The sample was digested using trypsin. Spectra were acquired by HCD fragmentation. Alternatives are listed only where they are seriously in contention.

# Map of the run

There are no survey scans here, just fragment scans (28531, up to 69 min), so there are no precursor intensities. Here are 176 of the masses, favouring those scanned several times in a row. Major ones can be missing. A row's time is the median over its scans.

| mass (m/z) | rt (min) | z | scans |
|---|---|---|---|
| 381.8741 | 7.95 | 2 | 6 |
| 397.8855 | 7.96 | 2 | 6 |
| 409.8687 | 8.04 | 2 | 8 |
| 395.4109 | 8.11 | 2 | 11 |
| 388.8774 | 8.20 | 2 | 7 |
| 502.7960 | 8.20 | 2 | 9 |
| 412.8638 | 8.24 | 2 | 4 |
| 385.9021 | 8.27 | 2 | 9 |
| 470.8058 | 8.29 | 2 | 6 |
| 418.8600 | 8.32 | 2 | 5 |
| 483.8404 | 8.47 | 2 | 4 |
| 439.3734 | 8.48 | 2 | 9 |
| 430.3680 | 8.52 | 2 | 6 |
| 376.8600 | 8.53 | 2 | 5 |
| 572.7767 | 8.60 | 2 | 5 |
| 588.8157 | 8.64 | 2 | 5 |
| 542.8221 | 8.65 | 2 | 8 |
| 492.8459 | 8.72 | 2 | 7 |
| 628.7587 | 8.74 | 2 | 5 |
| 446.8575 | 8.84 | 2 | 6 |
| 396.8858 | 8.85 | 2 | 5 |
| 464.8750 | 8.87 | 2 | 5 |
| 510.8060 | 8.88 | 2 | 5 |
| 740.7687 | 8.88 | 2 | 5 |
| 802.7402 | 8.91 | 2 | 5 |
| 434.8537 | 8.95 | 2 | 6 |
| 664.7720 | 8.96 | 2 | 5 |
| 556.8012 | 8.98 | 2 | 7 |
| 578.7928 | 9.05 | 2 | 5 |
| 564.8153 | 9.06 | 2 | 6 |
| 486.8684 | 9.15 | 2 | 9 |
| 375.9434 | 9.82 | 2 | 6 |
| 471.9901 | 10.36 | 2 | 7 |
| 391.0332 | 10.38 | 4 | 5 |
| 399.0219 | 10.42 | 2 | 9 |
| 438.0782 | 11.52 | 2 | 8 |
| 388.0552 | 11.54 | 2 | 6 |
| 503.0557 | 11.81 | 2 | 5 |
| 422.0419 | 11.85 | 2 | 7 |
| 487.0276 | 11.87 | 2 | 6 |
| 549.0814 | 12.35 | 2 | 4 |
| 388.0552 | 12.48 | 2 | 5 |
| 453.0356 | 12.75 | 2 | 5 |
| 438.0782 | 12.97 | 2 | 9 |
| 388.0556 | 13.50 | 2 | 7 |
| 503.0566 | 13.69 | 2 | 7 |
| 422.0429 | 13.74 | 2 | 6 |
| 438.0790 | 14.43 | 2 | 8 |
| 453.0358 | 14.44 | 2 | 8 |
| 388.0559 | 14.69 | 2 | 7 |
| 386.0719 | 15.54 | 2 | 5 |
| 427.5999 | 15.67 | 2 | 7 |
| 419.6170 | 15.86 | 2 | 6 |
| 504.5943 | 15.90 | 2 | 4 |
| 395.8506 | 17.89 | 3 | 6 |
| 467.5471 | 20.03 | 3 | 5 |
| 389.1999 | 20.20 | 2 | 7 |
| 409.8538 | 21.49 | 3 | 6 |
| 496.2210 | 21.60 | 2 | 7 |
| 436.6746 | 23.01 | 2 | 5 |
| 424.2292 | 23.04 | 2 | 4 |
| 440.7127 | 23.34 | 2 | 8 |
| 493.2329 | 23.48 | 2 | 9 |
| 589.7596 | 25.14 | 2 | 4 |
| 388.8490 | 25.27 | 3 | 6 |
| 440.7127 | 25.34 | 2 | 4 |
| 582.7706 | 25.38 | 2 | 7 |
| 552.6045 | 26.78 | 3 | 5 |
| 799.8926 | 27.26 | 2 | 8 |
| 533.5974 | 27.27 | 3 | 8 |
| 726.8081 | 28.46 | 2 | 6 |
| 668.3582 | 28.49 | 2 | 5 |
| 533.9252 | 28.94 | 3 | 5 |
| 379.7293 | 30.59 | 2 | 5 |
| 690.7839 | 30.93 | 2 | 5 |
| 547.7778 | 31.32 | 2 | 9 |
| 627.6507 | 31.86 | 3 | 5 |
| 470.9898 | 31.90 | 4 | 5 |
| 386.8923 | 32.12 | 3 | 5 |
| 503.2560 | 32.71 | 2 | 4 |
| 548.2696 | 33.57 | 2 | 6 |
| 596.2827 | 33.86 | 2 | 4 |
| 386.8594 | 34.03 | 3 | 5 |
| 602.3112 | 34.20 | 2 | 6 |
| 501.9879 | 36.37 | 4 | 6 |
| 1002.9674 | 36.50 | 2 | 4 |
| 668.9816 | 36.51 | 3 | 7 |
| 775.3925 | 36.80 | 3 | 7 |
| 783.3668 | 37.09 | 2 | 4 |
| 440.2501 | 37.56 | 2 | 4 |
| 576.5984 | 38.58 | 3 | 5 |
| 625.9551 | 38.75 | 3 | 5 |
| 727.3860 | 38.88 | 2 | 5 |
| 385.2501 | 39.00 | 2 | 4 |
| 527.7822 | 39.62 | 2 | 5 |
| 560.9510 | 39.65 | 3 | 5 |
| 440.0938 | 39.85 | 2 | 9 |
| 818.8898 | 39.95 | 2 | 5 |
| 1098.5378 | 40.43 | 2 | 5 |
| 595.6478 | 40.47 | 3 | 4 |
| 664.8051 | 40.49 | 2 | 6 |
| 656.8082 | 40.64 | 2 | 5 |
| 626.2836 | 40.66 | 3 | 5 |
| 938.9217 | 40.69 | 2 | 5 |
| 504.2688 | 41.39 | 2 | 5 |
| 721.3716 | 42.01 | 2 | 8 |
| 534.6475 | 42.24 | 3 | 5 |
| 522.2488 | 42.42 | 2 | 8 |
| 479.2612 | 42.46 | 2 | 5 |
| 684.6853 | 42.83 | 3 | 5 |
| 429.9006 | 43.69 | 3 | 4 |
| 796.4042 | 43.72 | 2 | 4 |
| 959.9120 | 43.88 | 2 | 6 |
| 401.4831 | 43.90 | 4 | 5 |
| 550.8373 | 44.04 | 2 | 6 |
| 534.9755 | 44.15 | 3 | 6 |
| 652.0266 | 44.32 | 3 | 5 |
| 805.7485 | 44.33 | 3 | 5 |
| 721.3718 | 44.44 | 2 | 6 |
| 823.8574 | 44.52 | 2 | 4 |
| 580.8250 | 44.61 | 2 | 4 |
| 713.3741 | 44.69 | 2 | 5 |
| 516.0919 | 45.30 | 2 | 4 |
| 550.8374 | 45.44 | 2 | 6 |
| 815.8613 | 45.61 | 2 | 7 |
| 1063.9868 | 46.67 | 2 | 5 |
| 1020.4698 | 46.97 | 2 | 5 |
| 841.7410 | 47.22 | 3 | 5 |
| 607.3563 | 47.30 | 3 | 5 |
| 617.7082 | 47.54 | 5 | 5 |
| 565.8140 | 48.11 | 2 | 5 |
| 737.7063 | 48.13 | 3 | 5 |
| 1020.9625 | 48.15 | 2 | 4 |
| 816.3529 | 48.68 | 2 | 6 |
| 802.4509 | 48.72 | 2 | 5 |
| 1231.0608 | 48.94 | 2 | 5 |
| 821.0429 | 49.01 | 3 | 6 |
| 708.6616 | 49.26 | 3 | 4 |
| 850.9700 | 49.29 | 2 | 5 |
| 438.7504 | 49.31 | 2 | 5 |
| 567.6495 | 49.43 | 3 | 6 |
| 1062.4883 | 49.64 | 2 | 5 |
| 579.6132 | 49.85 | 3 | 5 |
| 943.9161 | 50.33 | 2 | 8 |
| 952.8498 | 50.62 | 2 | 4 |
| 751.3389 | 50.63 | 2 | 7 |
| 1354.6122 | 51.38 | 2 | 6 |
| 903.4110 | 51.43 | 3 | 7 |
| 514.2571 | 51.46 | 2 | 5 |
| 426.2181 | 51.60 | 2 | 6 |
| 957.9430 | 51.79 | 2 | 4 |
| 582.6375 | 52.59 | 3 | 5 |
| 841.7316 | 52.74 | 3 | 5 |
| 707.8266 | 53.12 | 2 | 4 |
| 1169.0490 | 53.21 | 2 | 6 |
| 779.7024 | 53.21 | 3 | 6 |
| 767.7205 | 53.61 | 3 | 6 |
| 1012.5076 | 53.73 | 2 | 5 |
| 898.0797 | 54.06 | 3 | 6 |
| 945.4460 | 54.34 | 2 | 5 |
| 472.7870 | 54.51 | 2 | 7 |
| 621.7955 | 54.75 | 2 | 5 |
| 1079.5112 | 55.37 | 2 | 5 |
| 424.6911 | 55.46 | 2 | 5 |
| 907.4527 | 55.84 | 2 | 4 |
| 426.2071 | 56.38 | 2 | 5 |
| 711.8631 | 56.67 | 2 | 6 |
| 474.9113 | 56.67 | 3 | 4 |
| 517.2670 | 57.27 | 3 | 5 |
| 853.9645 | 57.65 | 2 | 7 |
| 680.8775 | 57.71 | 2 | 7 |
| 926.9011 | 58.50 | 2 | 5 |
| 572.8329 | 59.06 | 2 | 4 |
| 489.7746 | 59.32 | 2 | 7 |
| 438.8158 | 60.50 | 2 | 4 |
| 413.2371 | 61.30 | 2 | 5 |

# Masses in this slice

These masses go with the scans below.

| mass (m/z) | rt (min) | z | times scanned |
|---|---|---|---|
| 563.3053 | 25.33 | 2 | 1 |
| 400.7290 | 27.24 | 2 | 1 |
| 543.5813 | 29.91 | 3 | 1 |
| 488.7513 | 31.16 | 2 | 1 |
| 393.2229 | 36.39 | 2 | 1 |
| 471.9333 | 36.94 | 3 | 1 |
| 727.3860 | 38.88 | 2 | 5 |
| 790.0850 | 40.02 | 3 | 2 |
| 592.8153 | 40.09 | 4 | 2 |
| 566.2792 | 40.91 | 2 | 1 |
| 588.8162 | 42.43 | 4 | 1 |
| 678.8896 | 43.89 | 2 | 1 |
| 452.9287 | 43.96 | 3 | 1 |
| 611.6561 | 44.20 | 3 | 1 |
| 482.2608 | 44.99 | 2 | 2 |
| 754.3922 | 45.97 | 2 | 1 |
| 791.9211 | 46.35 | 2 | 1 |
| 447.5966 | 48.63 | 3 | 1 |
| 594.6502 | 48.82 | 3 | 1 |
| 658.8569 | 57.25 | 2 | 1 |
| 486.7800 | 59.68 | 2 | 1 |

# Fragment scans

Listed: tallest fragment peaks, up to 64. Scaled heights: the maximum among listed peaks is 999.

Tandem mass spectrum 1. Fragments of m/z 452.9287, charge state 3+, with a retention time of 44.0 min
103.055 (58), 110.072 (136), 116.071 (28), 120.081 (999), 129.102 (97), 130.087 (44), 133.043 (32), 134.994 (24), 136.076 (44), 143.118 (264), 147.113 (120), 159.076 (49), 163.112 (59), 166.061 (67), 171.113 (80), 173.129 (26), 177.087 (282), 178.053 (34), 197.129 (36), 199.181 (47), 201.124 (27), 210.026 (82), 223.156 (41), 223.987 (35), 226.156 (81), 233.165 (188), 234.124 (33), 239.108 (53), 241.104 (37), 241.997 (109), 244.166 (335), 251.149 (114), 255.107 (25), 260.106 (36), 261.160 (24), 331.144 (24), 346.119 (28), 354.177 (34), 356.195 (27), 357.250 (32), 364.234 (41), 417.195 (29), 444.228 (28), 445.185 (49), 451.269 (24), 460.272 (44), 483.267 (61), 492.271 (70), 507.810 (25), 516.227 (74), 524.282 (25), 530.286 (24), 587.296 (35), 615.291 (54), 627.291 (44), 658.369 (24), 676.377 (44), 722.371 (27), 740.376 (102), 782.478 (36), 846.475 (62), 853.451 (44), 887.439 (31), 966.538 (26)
Candidates:
1. FLIHTM[Oxidation]QLLPK 0.99
Fragment assignments:
147.113 → y1
244.166 → y2
357.250 → y3
846.475 → y7
492.271 → y8 2+
261.160 → b2
887.439 → b7
444.228 → b7 2+
129.102 → y1-H2O
130.087 → y1-NH3
226.156 → y2-H2O
782.478 → y7-CH4SO
460.272 → y8-CH4SO 2+
483.267 → y8-H2O 2+
233.165 → a2
223.156 → IH-CO internal
251.149 → IH internal
364.234 → LIH internal
110.072 → imm H
120.081 → imm F

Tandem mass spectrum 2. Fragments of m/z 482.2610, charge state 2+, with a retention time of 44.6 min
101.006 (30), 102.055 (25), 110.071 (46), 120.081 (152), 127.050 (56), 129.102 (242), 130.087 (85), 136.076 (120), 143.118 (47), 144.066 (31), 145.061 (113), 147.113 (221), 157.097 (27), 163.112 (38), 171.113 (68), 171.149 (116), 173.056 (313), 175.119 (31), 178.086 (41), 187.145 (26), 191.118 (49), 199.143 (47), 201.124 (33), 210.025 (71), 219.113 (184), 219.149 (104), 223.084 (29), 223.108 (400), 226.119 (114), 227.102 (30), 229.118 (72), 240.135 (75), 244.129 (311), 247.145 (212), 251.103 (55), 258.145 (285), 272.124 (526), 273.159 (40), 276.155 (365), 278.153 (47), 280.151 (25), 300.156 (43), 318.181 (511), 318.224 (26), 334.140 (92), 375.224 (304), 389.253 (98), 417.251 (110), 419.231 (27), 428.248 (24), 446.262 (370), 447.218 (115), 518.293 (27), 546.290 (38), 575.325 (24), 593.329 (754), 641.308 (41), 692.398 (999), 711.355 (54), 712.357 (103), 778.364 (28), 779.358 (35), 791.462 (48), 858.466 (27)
Candidates:
1. DGVVFAVEK 0.99
Fragment assignments:
147.113 → y1
276.155 → y2
375.224 → y3
446.262 → y4
593.329 → y5
692.398 → y6
791.462 → y7
173.056 → b2
272.124 → b3
129.102 → y1-H2O
130.087 → y1-NH3
258.145 → y2-H2O
428.248 → y4-H2O
145.061 → a2
244.129 → a3
143.118 → AV-CO internal
157.097 → GV internal
171.113 → AV internal
171.149 → VV-CO internal
191.118 → FA-CO internal
199.143 → VV internal
201.124 → VE-CO internal
219.113 → FA internal
219.149 → VF-CO internal
229.118 → VE internal
247.145 → VF internal
300.156 → AVE internal
318.181 → VFA internal
417.251 → VVFA internal
102.055 → imm E
120.081 → imm F

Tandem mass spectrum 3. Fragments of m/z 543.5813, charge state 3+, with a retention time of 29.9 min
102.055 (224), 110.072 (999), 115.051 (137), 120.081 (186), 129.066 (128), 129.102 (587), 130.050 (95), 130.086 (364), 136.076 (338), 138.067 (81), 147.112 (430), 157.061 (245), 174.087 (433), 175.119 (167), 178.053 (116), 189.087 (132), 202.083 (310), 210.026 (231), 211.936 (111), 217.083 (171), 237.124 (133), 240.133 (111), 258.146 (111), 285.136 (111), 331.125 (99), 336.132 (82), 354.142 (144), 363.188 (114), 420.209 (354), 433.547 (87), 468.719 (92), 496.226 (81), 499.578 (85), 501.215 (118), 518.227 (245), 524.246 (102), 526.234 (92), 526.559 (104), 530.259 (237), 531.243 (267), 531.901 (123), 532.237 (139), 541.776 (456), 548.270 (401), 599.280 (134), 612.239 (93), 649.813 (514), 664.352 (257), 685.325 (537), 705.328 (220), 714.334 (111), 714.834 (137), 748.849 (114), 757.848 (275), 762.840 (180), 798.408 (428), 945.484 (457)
Candidates:
1. NSETDHFLHQGSEK 0.99
Fragment assignments:
147.112 → y1
363.188 → y3
420.209 → y4
548.270 → y5
685.325 → y6
798.408 → y7
945.484 → y8
541.776 → y9 2+
599.280 → y10 2+
649.813 → y11 2+
714.334 → y12 2+
757.848 → y13 2+
202.083 → b2
331.125 → b3
129.102 → y1-H2O
130.086 → y1-NH3
258.146 → y2-H2O
530.259 → y5-H2O
531.243 → y5-NH3
705.328 → y12-H2O 2+
748.849 → y13-H2O 2+
532.237 → b9-H2O 2+
174.087 → a2
189.087 → SE-CO internal
217.083 → SE internal
285.136 → HF internal
336.132 → TDH-H2O internal
354.142 → TDH internal
102.055 → imm E
110.072 → imm H
120.081 → imm F
714.834 → y12 2+ M+1

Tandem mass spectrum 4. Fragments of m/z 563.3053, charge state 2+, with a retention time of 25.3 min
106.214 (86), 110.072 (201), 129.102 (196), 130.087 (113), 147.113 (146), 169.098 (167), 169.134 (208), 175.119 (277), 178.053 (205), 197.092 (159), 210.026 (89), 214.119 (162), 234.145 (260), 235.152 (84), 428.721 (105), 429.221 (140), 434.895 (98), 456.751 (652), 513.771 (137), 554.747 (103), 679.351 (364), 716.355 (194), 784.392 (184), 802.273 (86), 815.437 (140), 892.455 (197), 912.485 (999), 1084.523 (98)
Candidates:
1. VNPVNRPDSK 0.98
Fragment assignments:
147.113 → y1
234.145 → y2
815.437 → y7
912.485 → y8
456.751 → y8 2+
513.771 → y9 2+
214.119 → b2
892.455 → b8
129.102 → y1-H2O
130.087 → y1-NH3
197.092 → b2-NH3
679.351 → PVNRPD internal

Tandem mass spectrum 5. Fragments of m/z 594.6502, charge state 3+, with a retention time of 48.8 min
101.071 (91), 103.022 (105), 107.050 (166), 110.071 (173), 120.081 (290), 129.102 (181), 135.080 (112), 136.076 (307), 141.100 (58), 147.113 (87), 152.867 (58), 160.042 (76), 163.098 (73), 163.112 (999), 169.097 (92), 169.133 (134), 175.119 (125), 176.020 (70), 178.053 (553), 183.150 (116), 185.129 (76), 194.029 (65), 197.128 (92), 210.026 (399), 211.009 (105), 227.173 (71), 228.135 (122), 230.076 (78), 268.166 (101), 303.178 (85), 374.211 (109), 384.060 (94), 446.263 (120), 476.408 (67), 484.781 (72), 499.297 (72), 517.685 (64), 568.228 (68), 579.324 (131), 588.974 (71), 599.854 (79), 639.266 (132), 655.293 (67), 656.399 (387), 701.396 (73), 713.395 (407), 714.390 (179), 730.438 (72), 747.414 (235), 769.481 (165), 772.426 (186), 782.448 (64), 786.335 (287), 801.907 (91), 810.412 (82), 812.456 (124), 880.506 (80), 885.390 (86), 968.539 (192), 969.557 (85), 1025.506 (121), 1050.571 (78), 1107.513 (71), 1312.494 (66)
Candidates:
1. MNHNAAFVQLPIGLEK 0.99
Fragment assignments:
147.113 → y1
446.263 → y4
656.399 → y6
769.481 → y7
568.228 → b5
639.266 → b6
786.335 → b7
129.102 → y1-H2O
880.506 → y8-NH3
588.974 → prec-NH3 3+
268.166 → PIG internal
101.071 → imm Q
110.071 → imm H
120.081 → imm F

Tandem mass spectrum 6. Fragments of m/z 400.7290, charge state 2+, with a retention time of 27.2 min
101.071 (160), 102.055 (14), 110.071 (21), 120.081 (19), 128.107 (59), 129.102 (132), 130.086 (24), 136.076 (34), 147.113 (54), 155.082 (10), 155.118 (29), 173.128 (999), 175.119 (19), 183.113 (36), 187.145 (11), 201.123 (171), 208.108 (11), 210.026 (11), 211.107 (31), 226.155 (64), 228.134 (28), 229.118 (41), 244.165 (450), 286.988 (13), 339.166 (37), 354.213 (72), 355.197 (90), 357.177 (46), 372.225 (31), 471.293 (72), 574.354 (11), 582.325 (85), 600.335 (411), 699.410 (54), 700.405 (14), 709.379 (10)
Candidates:
1. TVEVQPK 0.99
Fragment assignments:
147.113 → y1
244.165 → y2
372.225 → y3
471.293 → y4
600.335 → y5
699.410 → y6
201.123 → b2
129.102 → y1-H2O
130.086 → y1-NH3
226.155 → y2-H2O
354.213 → y3-H2O
355.197 → y3-NH3
582.325 → y5-H2O
183.113 → b2-H2O
173.128 → a2
211.107 → VE-H2O internal
228.134 → VQ internal
229.118 → VE internal
339.166 → EVQ-H2O internal
357.177 → EVQ internal
101.071 → imm Q
102.055 → imm E

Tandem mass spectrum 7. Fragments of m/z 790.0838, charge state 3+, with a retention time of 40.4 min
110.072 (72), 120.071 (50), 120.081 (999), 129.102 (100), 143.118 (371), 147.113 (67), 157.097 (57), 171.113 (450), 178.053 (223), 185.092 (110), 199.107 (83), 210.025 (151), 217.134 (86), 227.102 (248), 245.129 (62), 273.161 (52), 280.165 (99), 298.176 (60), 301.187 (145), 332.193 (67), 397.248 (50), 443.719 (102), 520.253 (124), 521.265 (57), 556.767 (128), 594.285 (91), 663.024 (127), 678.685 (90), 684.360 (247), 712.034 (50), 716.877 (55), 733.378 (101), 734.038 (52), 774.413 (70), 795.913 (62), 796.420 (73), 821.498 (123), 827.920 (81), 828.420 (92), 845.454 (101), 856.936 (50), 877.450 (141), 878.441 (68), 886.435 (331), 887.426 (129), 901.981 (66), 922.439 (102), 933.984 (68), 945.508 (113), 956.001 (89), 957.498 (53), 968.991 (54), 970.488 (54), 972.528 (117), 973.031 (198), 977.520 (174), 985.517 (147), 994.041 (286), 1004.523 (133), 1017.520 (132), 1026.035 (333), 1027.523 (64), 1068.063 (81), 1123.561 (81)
Candidates:
1. AVFPSIVGR[Deamidated]PRHQGVM[Oxidation]VGMGQK 0.50
2. AVFPSIVGRPR[Deamidated]HQGVM[Oxidation]VGMGQK 0.20
3. AVFPSIVGRPRHQ[Deamidated]GVM[Oxidation]VGMGQK 0.10
4. another sequence or form 0.20
Fragment assignments (top candidate):
147.113 → y1
332.193 → y3
520.253 → y5
922.439 → y9
594.285 → y11 2+
827.920 → y15 2+
877.450 → y16 2+
933.984 → y17 2+
977.520 → y18 2+
1026.035 → y19 2+
684.360 → y19 3+
733.378 → y20 3+
171.113 → b2
129.102 → y1-H2O
1123.561 → y11-CH4SO
795.913 → y15-CH4SO 2+
845.454 → y16-CH4SO 2+
945.508 → y18-CH4SO 2+
968.991 → y18-NH3 2+
994.041 → y19-CH4SO 2+
1017.520 → y19-NH3 2+
143.118 → a2
280.165 → PSI-H2O internal
298.176 → PSI internal
110.072 → imm H
120.081 → imm F
796.420 → y15-CH4SO 2+ M+1
828.420 → y15 2+ M+1

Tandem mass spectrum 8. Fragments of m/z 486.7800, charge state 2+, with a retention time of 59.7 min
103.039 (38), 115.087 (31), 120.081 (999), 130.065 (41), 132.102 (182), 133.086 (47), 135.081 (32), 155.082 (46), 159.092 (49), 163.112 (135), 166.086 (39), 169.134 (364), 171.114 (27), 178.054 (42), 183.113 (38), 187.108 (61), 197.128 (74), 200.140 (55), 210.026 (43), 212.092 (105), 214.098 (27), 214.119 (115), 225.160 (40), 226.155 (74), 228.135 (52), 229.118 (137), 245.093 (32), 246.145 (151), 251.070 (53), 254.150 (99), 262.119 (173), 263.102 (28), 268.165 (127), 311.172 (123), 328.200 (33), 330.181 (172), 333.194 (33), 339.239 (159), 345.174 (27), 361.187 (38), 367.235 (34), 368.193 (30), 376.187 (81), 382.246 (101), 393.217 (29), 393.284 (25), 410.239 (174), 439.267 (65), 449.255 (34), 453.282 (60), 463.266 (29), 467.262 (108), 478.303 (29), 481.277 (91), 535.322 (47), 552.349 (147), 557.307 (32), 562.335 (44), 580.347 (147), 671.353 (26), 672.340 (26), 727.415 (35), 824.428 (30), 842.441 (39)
Candidates:
1. LGPVGGVFNL 0.99
Fragment assignments:
132.102 → y1
246.145 → y2
393.217 → y3
171.114 → b2
268.165 → b3
367.235 → b4
481.277 → b6
580.347 → b7
727.415 → b8
228.135 → y2-H2O
229.118 → y2-NH3
376.187 → y3-NH3
842.441 → y9-NH3
463.266 → b6-H2O
562.335 → b7-H2O
824.428 → b9-NH3
339.239 → a4
453.282 → a6
552.349 → a7
214.119 → VGG internal
254.150 → GPV internal
311.172 → GPVG internal
361.187 → VFN internal
410.239 → PVGGV internal
557.307 → PVGGVF internal
120.081 → imm F

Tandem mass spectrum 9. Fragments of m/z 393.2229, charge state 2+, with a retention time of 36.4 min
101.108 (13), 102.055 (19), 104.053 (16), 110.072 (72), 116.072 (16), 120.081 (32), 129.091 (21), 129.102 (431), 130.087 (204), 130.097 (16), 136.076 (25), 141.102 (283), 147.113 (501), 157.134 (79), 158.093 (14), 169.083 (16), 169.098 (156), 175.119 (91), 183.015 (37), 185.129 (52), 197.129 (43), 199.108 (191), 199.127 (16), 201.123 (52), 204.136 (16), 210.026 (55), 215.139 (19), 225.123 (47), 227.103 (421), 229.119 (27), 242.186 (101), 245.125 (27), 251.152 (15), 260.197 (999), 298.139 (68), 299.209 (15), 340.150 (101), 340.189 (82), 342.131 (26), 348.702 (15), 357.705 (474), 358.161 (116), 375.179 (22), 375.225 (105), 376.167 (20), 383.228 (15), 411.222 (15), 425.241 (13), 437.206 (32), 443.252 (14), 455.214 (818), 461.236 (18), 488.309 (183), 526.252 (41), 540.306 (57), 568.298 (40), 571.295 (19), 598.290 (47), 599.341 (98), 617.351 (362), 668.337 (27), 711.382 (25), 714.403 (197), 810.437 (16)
Candidates:
1. APEIDIK 0.99
Fragment assignments:
147.113 → y1
260.197 → y2
375.225 → y3
488.309 → y4
617.351 → y5
714.403 → y6
357.705 → y6 2+
169.098 → b2
298.139 → b3
411.222 → b4
526.252 → b5
129.102 → y1-H2O
130.087 → y1-NH3
242.186 → y2-H2O
599.341 → y5-H2O
348.702 → y6-H2O 2+
141.102 → a2
383.228 → a4
199.108 → PE-CO internal
201.123 → ID-CO internal
227.103 → PE internal
229.119 → ID internal
340.150 → EID-H2O internal
340.189 → PEI internal
358.161 → EID internal
455.214 → PEID internal
568.298 → PEIDI internal
101.108 → imm K
102.055 → imm E

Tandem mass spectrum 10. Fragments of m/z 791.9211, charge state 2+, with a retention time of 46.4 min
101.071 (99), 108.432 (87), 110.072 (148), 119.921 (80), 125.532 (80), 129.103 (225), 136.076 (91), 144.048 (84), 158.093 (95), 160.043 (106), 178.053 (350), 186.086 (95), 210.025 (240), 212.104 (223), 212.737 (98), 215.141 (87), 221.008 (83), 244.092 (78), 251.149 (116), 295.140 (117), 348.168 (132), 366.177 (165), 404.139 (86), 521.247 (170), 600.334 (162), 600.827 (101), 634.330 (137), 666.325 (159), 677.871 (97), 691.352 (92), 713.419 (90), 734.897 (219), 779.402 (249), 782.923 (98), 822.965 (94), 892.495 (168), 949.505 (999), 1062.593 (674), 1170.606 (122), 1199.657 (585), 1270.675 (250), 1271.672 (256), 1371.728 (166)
Candidates:
1. NPTAHLGLIFSEAGR 0.99
Fragment assignments:
666.325 → y6
779.402 → y7
892.495 → y8
949.505 → y9
1062.593 → y10
1199.657 → y11
600.334 → y11 2+
1270.675 → y12
1371.728 → y13
734.897 → y14 2+
212.104 → b2
521.247 → b5
634.330 → b6
691.352 → b7
158.093 → y1-NH3
677.871 → y13-NH3 2+
295.140 → b3-H2O
366.177 → b4-H2O
782.923 → prec-H2O 2+
251.149 → HL internal
110.072 → imm H
1271.672 → y12 M+1

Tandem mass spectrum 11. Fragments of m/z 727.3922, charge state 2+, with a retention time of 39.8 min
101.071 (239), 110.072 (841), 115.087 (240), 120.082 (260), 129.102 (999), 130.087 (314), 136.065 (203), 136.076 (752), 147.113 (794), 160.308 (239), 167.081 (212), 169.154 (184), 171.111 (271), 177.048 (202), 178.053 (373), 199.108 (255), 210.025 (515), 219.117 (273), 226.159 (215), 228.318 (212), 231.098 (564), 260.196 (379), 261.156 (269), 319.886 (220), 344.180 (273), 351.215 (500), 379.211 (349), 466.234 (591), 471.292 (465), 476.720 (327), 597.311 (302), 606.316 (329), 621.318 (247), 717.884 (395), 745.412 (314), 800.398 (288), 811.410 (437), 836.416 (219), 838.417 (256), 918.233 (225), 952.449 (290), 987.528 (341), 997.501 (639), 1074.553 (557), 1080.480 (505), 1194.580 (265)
Candidates:
1. LGAHSLEEDQLLK picked at isotope +1 0.99
Fragment assignments:
147.113 → y1
260.196 → y2
745.412 → y6
987.528 → y8
1074.553 → y9
606.316 → y10 2+
171.111 → b2
379.211 → b4
466.234 → b5
952.449 → b9
476.720 → b9 2+
1080.480 → b10
129.102 → y1-H2O
130.087 → y1-NH3
1194.580 → y10-NH3
597.311 → y10-H2O 2+
351.215 → a4
717.884 → prec-H2O 2+
101.071 → imm Q
110.072 → imm H

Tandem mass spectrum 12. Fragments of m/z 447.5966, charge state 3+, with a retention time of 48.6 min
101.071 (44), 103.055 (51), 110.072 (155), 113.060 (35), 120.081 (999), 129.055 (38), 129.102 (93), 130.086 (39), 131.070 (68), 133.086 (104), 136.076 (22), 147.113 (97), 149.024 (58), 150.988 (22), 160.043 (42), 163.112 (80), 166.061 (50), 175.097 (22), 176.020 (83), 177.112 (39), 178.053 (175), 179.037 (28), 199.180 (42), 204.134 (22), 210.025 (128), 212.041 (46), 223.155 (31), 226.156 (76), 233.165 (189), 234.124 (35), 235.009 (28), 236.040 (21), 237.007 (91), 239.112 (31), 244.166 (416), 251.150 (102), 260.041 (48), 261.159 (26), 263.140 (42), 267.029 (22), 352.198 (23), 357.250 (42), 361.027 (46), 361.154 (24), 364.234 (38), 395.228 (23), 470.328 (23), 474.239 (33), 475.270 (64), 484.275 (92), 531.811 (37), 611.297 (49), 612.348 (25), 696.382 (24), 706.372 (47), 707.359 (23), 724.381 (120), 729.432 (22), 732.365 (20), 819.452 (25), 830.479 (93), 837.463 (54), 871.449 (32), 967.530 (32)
Relative to scan 1, the neutral mass is about 16.00 Da lighter. The peaks in common include scan 1's b2, y1, y2 and y3. Moved by the same mass, divided by the ion's charge: scan 1's b7 to 871.449, y7 to 830.479, y8 2+ to 484.275.
Candidates:
1. FLIHTMQLLPK 0.99
Fragment assignments:
147.113 → y1
244.166 → y2
357.250 → y3
470.328 → y4
729.432 → y6
830.479 → y7
967.530 → y8
484.275 → y8 2+
261.159 → b2
612.348 → b5
871.449 → b7
129.102 → y1-H2O
130.086 → y1-NH3
226.156 → y2-H2O
475.270 → y8-H2O 2+
531.811 → y9-H2O 2+
233.165 → a2
223.155 → IH-CO internal
239.112 → HT internal
251.150 → IH internal
352.198 → IHT internal
361.154 → TMQ internal
364.234 → LIH internal
474.239 → TMQL internal
101.071 → imm Q
110.072 → imm H
120.081 → imm F

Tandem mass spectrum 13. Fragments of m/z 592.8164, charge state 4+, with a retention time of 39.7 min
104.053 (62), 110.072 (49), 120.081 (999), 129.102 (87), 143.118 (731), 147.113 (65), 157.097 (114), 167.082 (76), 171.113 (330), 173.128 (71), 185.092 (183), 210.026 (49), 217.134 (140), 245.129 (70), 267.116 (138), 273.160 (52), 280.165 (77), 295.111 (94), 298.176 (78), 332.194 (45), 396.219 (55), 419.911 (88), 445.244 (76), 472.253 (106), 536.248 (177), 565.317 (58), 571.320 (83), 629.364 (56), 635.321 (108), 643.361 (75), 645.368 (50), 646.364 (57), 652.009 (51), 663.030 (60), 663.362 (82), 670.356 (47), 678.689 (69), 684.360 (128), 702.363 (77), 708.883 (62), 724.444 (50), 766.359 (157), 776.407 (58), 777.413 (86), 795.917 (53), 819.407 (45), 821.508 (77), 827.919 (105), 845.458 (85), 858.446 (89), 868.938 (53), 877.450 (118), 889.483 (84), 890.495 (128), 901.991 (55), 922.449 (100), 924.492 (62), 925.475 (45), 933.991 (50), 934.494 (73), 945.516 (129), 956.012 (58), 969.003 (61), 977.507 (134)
Candidates:
1. AVFPSIVGR[Deamidated]PRHQGVMVGM[Oxidation]GQK 0.45
2. AVFPSIVGRPR[Deamidated]HQGVMVGM[Oxidation]GQK 0.35
3. AVFPSIVGRPRHQ[Deamidated]GVMVGM[Oxidation]GQK 0.05
4. another sequence or form 0.15
Fragment assignments (top candidate):
147.113 → y1
332.194 → y3
536.248 → y5
635.321 → y6
766.359 → y7
922.449 → y9
827.919 → y15 2+
877.450 → y16 2+
933.991 → y17 2+
977.507 → y18 2+
652.009 → y18 3+
684.360 → y19 3+
171.113 → b2
945.516 → b18 2+
129.102 → y1-H2O
472.253 → y5-CH4SO
571.320 → y6-CH4SO
702.363 → y7-CH4SO
858.446 → y9-CH4SO
795.917 → y15-CH4SO 2+
819.407 → y15-NH3 2+
845.458 → y16-CH4SO 2+
868.938 → y16-NH3 2+
901.991 → y17-CH4SO 2+
925.475 → y17-NH3 2+
969.003 → y18-NH3 2+
143.118 → a2
157.097 → VG internal
167.082 → PS-H2O internal
185.092 → PS internal
217.134 → FP-CO internal
245.129 → FP internal
280.165 → PSI-H2O internal
298.176 → PSI internal
445.244 → FPSI internal
104.053 → imm M
110.072 → imm H
120.081 → imm F
934.494 → y17 2+ M+1

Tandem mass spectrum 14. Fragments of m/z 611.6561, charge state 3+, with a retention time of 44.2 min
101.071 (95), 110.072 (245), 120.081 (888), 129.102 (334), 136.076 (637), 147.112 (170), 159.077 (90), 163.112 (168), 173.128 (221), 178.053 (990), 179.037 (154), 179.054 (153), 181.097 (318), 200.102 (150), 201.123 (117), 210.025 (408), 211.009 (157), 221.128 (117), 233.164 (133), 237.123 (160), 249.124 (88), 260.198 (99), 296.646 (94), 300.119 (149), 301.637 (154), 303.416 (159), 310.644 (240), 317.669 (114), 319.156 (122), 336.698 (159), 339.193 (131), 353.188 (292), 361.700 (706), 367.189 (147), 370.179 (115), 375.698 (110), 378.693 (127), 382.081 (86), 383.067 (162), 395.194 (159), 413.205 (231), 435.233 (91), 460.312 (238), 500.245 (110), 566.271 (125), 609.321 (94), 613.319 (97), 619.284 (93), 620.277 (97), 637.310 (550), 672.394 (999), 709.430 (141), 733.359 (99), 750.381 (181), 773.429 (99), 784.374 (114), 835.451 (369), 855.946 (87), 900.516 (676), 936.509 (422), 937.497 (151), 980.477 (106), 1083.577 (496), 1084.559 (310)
Candidates:
1. HKEGNAIFTYPDSLIK 0.99
Fragment assignments:
147.112 → y1
260.198 → y2
460.312 → y4
672.394 → y6
336.698 → y6 2+
835.451 → y7
936.509 → y8
1083.577 → y9
566.271 → b5
637.310 → b6
319.156 → b6 2+
750.381 → b7
375.698 → b7 2+
129.102 → y1-H2O
619.284 → b6-H2O
620.277 → b6-NH3
310.644 → b6-NH3 2+
733.359 → b7-NH3
367.189 → b7-NH3 2+
980.477 → b9-H2O
173.128 → SL-CO internal
201.123 → SL internal
221.128 → FT-CO internal
249.124 → FT internal
300.119 → PDS internal
413.205 → PDSL internal
110.072 → imm H
120.081 → imm F
136.076 → imm Y

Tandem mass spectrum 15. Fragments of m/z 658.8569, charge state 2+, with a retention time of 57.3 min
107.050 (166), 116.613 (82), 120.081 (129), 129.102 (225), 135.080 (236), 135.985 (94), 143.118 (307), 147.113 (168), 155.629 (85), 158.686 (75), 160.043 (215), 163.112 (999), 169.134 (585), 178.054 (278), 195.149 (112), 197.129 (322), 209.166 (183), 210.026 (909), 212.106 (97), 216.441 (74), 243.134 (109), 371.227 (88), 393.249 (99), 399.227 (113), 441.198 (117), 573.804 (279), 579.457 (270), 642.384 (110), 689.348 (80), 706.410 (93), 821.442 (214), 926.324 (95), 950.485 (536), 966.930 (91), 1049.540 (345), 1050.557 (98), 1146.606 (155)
Candidates:
1. GIPVEDALEFVK 0.99
Fragment assignments:
147.113 → y1
393.249 → y3
706.410 → y6
821.442 → y7
950.485 → y8
1049.540 → y9
1146.606 → y10
573.804 → y10 2+
129.102 → y1-H2O
143.118 → a2
441.198 → PVED internal
120.081 → imm F

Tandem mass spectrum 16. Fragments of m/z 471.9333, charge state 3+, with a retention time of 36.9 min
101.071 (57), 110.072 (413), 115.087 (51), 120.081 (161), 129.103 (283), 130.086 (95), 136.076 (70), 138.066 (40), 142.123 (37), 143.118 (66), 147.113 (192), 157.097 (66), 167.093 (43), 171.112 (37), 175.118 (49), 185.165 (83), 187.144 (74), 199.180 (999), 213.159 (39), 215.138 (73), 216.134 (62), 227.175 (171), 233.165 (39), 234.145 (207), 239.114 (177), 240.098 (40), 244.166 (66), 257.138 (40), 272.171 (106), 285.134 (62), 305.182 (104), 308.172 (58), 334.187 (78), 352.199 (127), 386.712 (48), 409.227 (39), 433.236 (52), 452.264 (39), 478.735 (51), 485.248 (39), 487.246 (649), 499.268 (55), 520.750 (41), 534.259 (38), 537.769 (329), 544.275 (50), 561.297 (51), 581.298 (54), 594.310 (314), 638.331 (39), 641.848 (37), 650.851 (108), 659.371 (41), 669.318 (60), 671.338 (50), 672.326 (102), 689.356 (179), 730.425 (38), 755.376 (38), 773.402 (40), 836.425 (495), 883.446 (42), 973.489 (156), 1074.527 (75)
Candidates:
1. LILTHFQQQASK 0.99
Fragment assignments:
147.113 → y1
234.145 → y2
305.182 → y3
433.236 → y4
561.297 → y5
689.356 → y6
836.425 → y7
973.489 → y8
487.246 → y8 2+
1074.527 → y9
537.769 → y9 2+
594.310 → y10 2+
650.851 → y11 2+
227.175 → b2
129.103 → y1-H2O
130.086 → y1-NH3
216.134 → y2-H2O
544.275 → y5-NH3
671.338 → y6-H2O
672.326 → y6-NH3
478.735 → y8-NH3 2+
641.848 → y11-H2O 2+
199.180 → a2
187.144 → LT-CO internal
215.138 → LT internal
239.114 → TH internal
257.138 → HF-CO internal
285.134 → HF internal
334.187 → LTH-H2O internal
352.199 → LTH internal
499.268 → LTHF internal
101.071 → imm Q
110.072 → imm H
120.081 → imm F

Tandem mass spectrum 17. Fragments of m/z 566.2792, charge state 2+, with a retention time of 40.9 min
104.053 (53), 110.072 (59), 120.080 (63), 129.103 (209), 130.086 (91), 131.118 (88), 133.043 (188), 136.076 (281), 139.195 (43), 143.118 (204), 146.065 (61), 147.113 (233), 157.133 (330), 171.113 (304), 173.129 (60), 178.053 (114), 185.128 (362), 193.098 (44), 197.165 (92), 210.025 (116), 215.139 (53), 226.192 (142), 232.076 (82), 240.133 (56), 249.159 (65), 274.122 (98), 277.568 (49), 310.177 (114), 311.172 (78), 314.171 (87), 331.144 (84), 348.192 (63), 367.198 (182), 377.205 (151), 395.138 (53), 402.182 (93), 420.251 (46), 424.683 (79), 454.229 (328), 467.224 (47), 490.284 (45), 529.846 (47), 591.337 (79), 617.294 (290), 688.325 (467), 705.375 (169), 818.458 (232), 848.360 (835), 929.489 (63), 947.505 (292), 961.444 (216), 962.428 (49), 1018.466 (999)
Candidates:
1. IGLC[Carbamidomethyl]AYSGYK 0.99
Fragment assignments:
147.113 → y1
310.177 → y2
367.198 → y3
454.229 → y4
617.294 → y5
688.325 → y6
848.360 → y7
424.683 → y7 2+
961.444 → y8
1018.466 → y9
171.113 → b2
129.103 → y1-H2O
130.086 → y1-NH3
143.118 → a2
232.076 → C[Carbamidomethyl]A internal
274.122 → LC[Carbamidomethyl] internal
331.144 → GLC[Carbamidomethyl] internal
395.138 → C[Carbamidomethyl]AY internal
402.182 → GLC[Carbamidomethyl]A internal
133.043 → imm C(cam)
136.076 → imm Y

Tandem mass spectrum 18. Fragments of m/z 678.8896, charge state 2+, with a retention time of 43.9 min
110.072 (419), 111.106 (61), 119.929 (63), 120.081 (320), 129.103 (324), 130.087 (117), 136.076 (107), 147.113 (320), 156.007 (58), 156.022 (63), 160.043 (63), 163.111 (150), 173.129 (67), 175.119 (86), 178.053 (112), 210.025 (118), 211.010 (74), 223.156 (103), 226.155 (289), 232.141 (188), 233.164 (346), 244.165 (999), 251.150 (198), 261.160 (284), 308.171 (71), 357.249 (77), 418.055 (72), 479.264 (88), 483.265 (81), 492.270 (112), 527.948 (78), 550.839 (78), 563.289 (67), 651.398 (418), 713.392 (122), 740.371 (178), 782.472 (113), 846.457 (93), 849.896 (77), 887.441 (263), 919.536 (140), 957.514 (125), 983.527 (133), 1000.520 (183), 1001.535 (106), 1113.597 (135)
Same neutral mass as scan 1, in a different charge state and at about the same time. The peaks in common include scan 1's b2, b7, y1, y2, y3 and y8 2+.
Candidates:
1. FLIHTM[Oxidation]QLLPK 0.99
Fragment assignments:
147.113 → y1
244.165 → y2
357.249 → y3
983.527 → y8
492.270 → y8 2+
261.160 → b2
887.441 → b7
1000.520 → b8
1113.597 → b9
129.103 → y1-H2O
130.087 → y1-NH3
226.155 → y2-H2O
782.472 → y7-CH4SO
919.536 → y8-CH4SO
483.265 → y8-H2O 2+
233.164 → a2
223.156 → IH-CO internal
251.150 → IH internal
110.072 → imm H
120.081 → imm F

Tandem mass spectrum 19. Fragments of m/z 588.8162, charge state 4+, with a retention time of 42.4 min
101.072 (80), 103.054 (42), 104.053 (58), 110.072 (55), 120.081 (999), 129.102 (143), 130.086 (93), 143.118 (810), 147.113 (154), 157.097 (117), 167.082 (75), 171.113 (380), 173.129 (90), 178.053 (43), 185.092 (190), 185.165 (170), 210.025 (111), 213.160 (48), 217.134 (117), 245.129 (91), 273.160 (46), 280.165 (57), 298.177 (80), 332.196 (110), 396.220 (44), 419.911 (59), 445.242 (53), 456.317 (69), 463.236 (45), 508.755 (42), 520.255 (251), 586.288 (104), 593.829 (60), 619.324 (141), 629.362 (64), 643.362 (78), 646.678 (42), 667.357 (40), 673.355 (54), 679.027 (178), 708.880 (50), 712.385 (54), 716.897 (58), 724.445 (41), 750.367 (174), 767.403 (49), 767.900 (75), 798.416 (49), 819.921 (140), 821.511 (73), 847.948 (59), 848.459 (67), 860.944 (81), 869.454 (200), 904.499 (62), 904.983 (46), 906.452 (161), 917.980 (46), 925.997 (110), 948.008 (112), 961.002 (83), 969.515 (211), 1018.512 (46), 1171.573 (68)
Candidates:
1. AVFPSIVGRPR[Deamidated]HQGVMVGMGQK 0.70
2. AVFPSIVGR[Deamidated]PRHQGVMVGMGQK 0.20
Fragment assignments (top candidate):
147.113 → y1
332.196 → y3
463.236 → y4
520.255 → y5
619.324 → y6
750.367 → y7
906.452 → y9
1171.573 → y11
586.288 → y11 2+
819.921 → y15 2+
869.454 → y16 2+
925.997 → y17 2+
969.515 → y18 2+
646.678 → y18 3+
679.027 → y19 3+
171.113 → b2
129.102 → y1-H2O
130.086 → y1-NH3
860.944 → y16-NH3 2+
961.002 → y18-NH3 2+
143.118 → a2
157.097 → VG internal
167.082 → PS-H2O internal
185.092 → PS internal
185.165 → IV-CO internal
213.160 → IV internal
217.134 → FP-CO internal
245.129 → FP internal
280.165 → PSI-H2O internal
298.177 → PSI internal
445.242 → FPSI internal
101.072 → imm Q
104.053 → imm M
110.072 → imm H
120.081 → imm F

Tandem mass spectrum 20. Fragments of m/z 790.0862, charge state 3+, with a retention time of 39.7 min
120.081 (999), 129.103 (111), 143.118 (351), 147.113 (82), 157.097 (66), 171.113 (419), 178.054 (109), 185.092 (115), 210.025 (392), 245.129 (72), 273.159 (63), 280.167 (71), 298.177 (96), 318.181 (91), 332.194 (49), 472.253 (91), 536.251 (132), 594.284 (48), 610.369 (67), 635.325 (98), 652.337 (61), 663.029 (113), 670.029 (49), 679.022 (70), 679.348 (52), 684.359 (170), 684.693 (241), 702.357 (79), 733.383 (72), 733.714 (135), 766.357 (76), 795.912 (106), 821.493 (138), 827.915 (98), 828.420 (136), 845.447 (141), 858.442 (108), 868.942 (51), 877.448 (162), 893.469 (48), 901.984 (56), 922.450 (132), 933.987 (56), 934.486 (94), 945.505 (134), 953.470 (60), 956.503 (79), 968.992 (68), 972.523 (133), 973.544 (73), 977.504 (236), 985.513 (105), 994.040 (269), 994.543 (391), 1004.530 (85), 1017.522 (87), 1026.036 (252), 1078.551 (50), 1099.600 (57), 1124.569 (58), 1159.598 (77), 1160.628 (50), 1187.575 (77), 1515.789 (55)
Candidates:
1. AVFPSIVGR[Deamidated]PRHQGVMVGM[Oxidation]GQK 0.50
2. AVFPSIVGRPR[Deamidated]HQGVMVGM[Oxidation]GQK 0.40
3. another sequence or form 0.10
Fragment assignments (top candidate):
147.113 → y1
332.194 → y3
536.251 → y5
635.325 → y6
766.357 → y7
922.450 → y9
1187.575 → y11
594.284 → y11 2+
827.915 → y15 2+
877.448 → y16 2+
933.987 → y17 2+
977.504 → y18 2+
1026.036 → y19 2+
684.359 → y19 3+
733.383 → y20 3+
171.113 → b2
318.181 → b3
945.505 → b18 2+
129.103 → y1-H2O
472.253 → y5-CH4SO
702.357 → y7-CH4SO
795.912 → y15-CH4SO 2+
845.447 → y16-CH4SO 2+
868.942 → y16-NH3 2+
968.992 → y18-NH3 2+
994.040 → y19-CH4SO 2+
1017.522 → y19-NH3 2+
143.118 → a2
157.097 → VG internal
185.092 → PS internal
245.129 → FP internal
280.167 → PSI-H2O internal
298.177 → PSI internal
120.081 → imm F
684.693 → y19 3+ M+1
733.714 → y20 3+ M+1
828.420 → y15 2+ M+1
934.486 → y17 2+ M+1
994.543 → y19-CH4SO 2+ M+1

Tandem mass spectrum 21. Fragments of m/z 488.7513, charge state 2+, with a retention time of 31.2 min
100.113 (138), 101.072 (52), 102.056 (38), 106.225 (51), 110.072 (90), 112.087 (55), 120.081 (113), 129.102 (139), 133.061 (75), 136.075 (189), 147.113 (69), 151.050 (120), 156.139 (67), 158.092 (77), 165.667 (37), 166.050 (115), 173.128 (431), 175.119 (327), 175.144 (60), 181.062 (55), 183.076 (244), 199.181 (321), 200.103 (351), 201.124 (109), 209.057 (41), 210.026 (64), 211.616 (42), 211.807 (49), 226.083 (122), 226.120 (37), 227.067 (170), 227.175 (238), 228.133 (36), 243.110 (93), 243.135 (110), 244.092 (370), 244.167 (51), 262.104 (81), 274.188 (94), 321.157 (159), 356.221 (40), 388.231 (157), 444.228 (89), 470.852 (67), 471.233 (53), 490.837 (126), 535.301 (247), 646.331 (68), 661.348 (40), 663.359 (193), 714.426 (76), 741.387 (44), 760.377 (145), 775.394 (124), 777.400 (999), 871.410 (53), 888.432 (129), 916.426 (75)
Candidates:
1. AQNQFNVR 0.99
Fragment assignments:
175.119 → y1
274.188 → y2
388.231 → y3
535.301 → y4
663.359 → y5
777.400 → y6
200.103 → b2
158.092 → y1-NH3
646.331 → y5-NH3
760.377 → y6-NH3
888.432 → y7-NH3
183.076 → b2-NH3
243.110 → QN internal
101.072 → imm Q
112.087 → imm R-NH3
120.081 → imm F

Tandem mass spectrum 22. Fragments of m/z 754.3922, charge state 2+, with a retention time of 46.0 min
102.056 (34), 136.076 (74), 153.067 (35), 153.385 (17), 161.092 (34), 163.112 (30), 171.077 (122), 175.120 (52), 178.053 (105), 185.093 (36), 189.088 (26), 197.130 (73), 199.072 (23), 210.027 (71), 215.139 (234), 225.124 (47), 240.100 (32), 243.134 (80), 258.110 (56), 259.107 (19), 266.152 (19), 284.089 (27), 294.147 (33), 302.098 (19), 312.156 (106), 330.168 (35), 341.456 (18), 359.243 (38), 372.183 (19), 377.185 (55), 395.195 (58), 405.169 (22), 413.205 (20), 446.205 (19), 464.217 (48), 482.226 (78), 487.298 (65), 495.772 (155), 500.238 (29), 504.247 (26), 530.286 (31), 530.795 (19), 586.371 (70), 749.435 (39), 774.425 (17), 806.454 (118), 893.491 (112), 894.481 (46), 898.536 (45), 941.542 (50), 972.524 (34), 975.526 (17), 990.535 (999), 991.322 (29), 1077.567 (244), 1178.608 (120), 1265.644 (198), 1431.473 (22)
Candidates:
1. ELSTSPSGYVQALR 0.99
Fragment assignments:
175.120 → y1
359.243 → y3
487.298 → y4
586.371 → y5
749.435 → y6
806.454 → y7
893.491 → y8
990.535 → y9
495.772 → y9 2+
1077.567 → y10
1178.608 → y11
1265.644 → y12
243.134 → b2
330.168 → b3
972.524 → y9-H2O
530.286 → y10-H2O 2+
225.124 → b2-H2O
312.156 → b3-H2O
413.205 → b4-H2O
500.238 → b5-H2O
102.056 → a1
215.139 → a2
161.092 → ST-CO internal
171.077 → ST-H2O internal
185.093 → SP internal
189.088 → ST internal
504.247 → PSGYV internal
136.076 → imm Y

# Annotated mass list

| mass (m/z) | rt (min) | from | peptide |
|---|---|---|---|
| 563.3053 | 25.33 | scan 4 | VNPVNRPDSK |
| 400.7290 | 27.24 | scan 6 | TVEVQPK |
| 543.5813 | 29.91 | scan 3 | NSETDHFLHQGSEK |
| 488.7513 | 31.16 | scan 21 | AQNQFNVR |
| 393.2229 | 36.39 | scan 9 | APEIDIK |
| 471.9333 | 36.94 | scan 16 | LILTHFQQQASK |
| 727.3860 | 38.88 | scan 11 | LGAHSLEEDQLLK picked at isotope +1 |
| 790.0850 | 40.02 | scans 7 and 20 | AVFPSIVGR[Deamidated]PRHQGVM[Oxidation]VGMGQK (uncertain) |
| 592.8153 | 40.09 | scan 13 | AVFPSIVGR[Deamidated]PRHQGVMVGM[Oxidation]GQK (site uncertain) |
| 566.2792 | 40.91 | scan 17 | IGLC[Carbamidomethyl]AYSGYK |
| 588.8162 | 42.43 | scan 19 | AVFPSIVGRPR[Deamidated]HQGVMVGMGQK (site uncertain) |
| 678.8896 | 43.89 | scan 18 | FLIHTM[Oxidation]QLLPK |
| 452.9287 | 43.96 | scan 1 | FLIHTM[Oxidation]QLLPK |
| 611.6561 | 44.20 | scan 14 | HKEGNAIFTYPDSLIK |
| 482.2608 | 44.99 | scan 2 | DGVVFAVEK |
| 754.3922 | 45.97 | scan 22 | ELSTSPSGYVQALR |
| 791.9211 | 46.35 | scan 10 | NPTAHLGLIFSEAGR |
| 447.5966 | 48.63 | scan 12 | FLIHTMQLLPK |
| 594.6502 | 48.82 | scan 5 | MNHNAAFVQLPIGLEK |
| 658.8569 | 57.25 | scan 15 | GIPVEDALEFVK |
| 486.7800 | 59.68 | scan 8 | LGPVGGVFNL |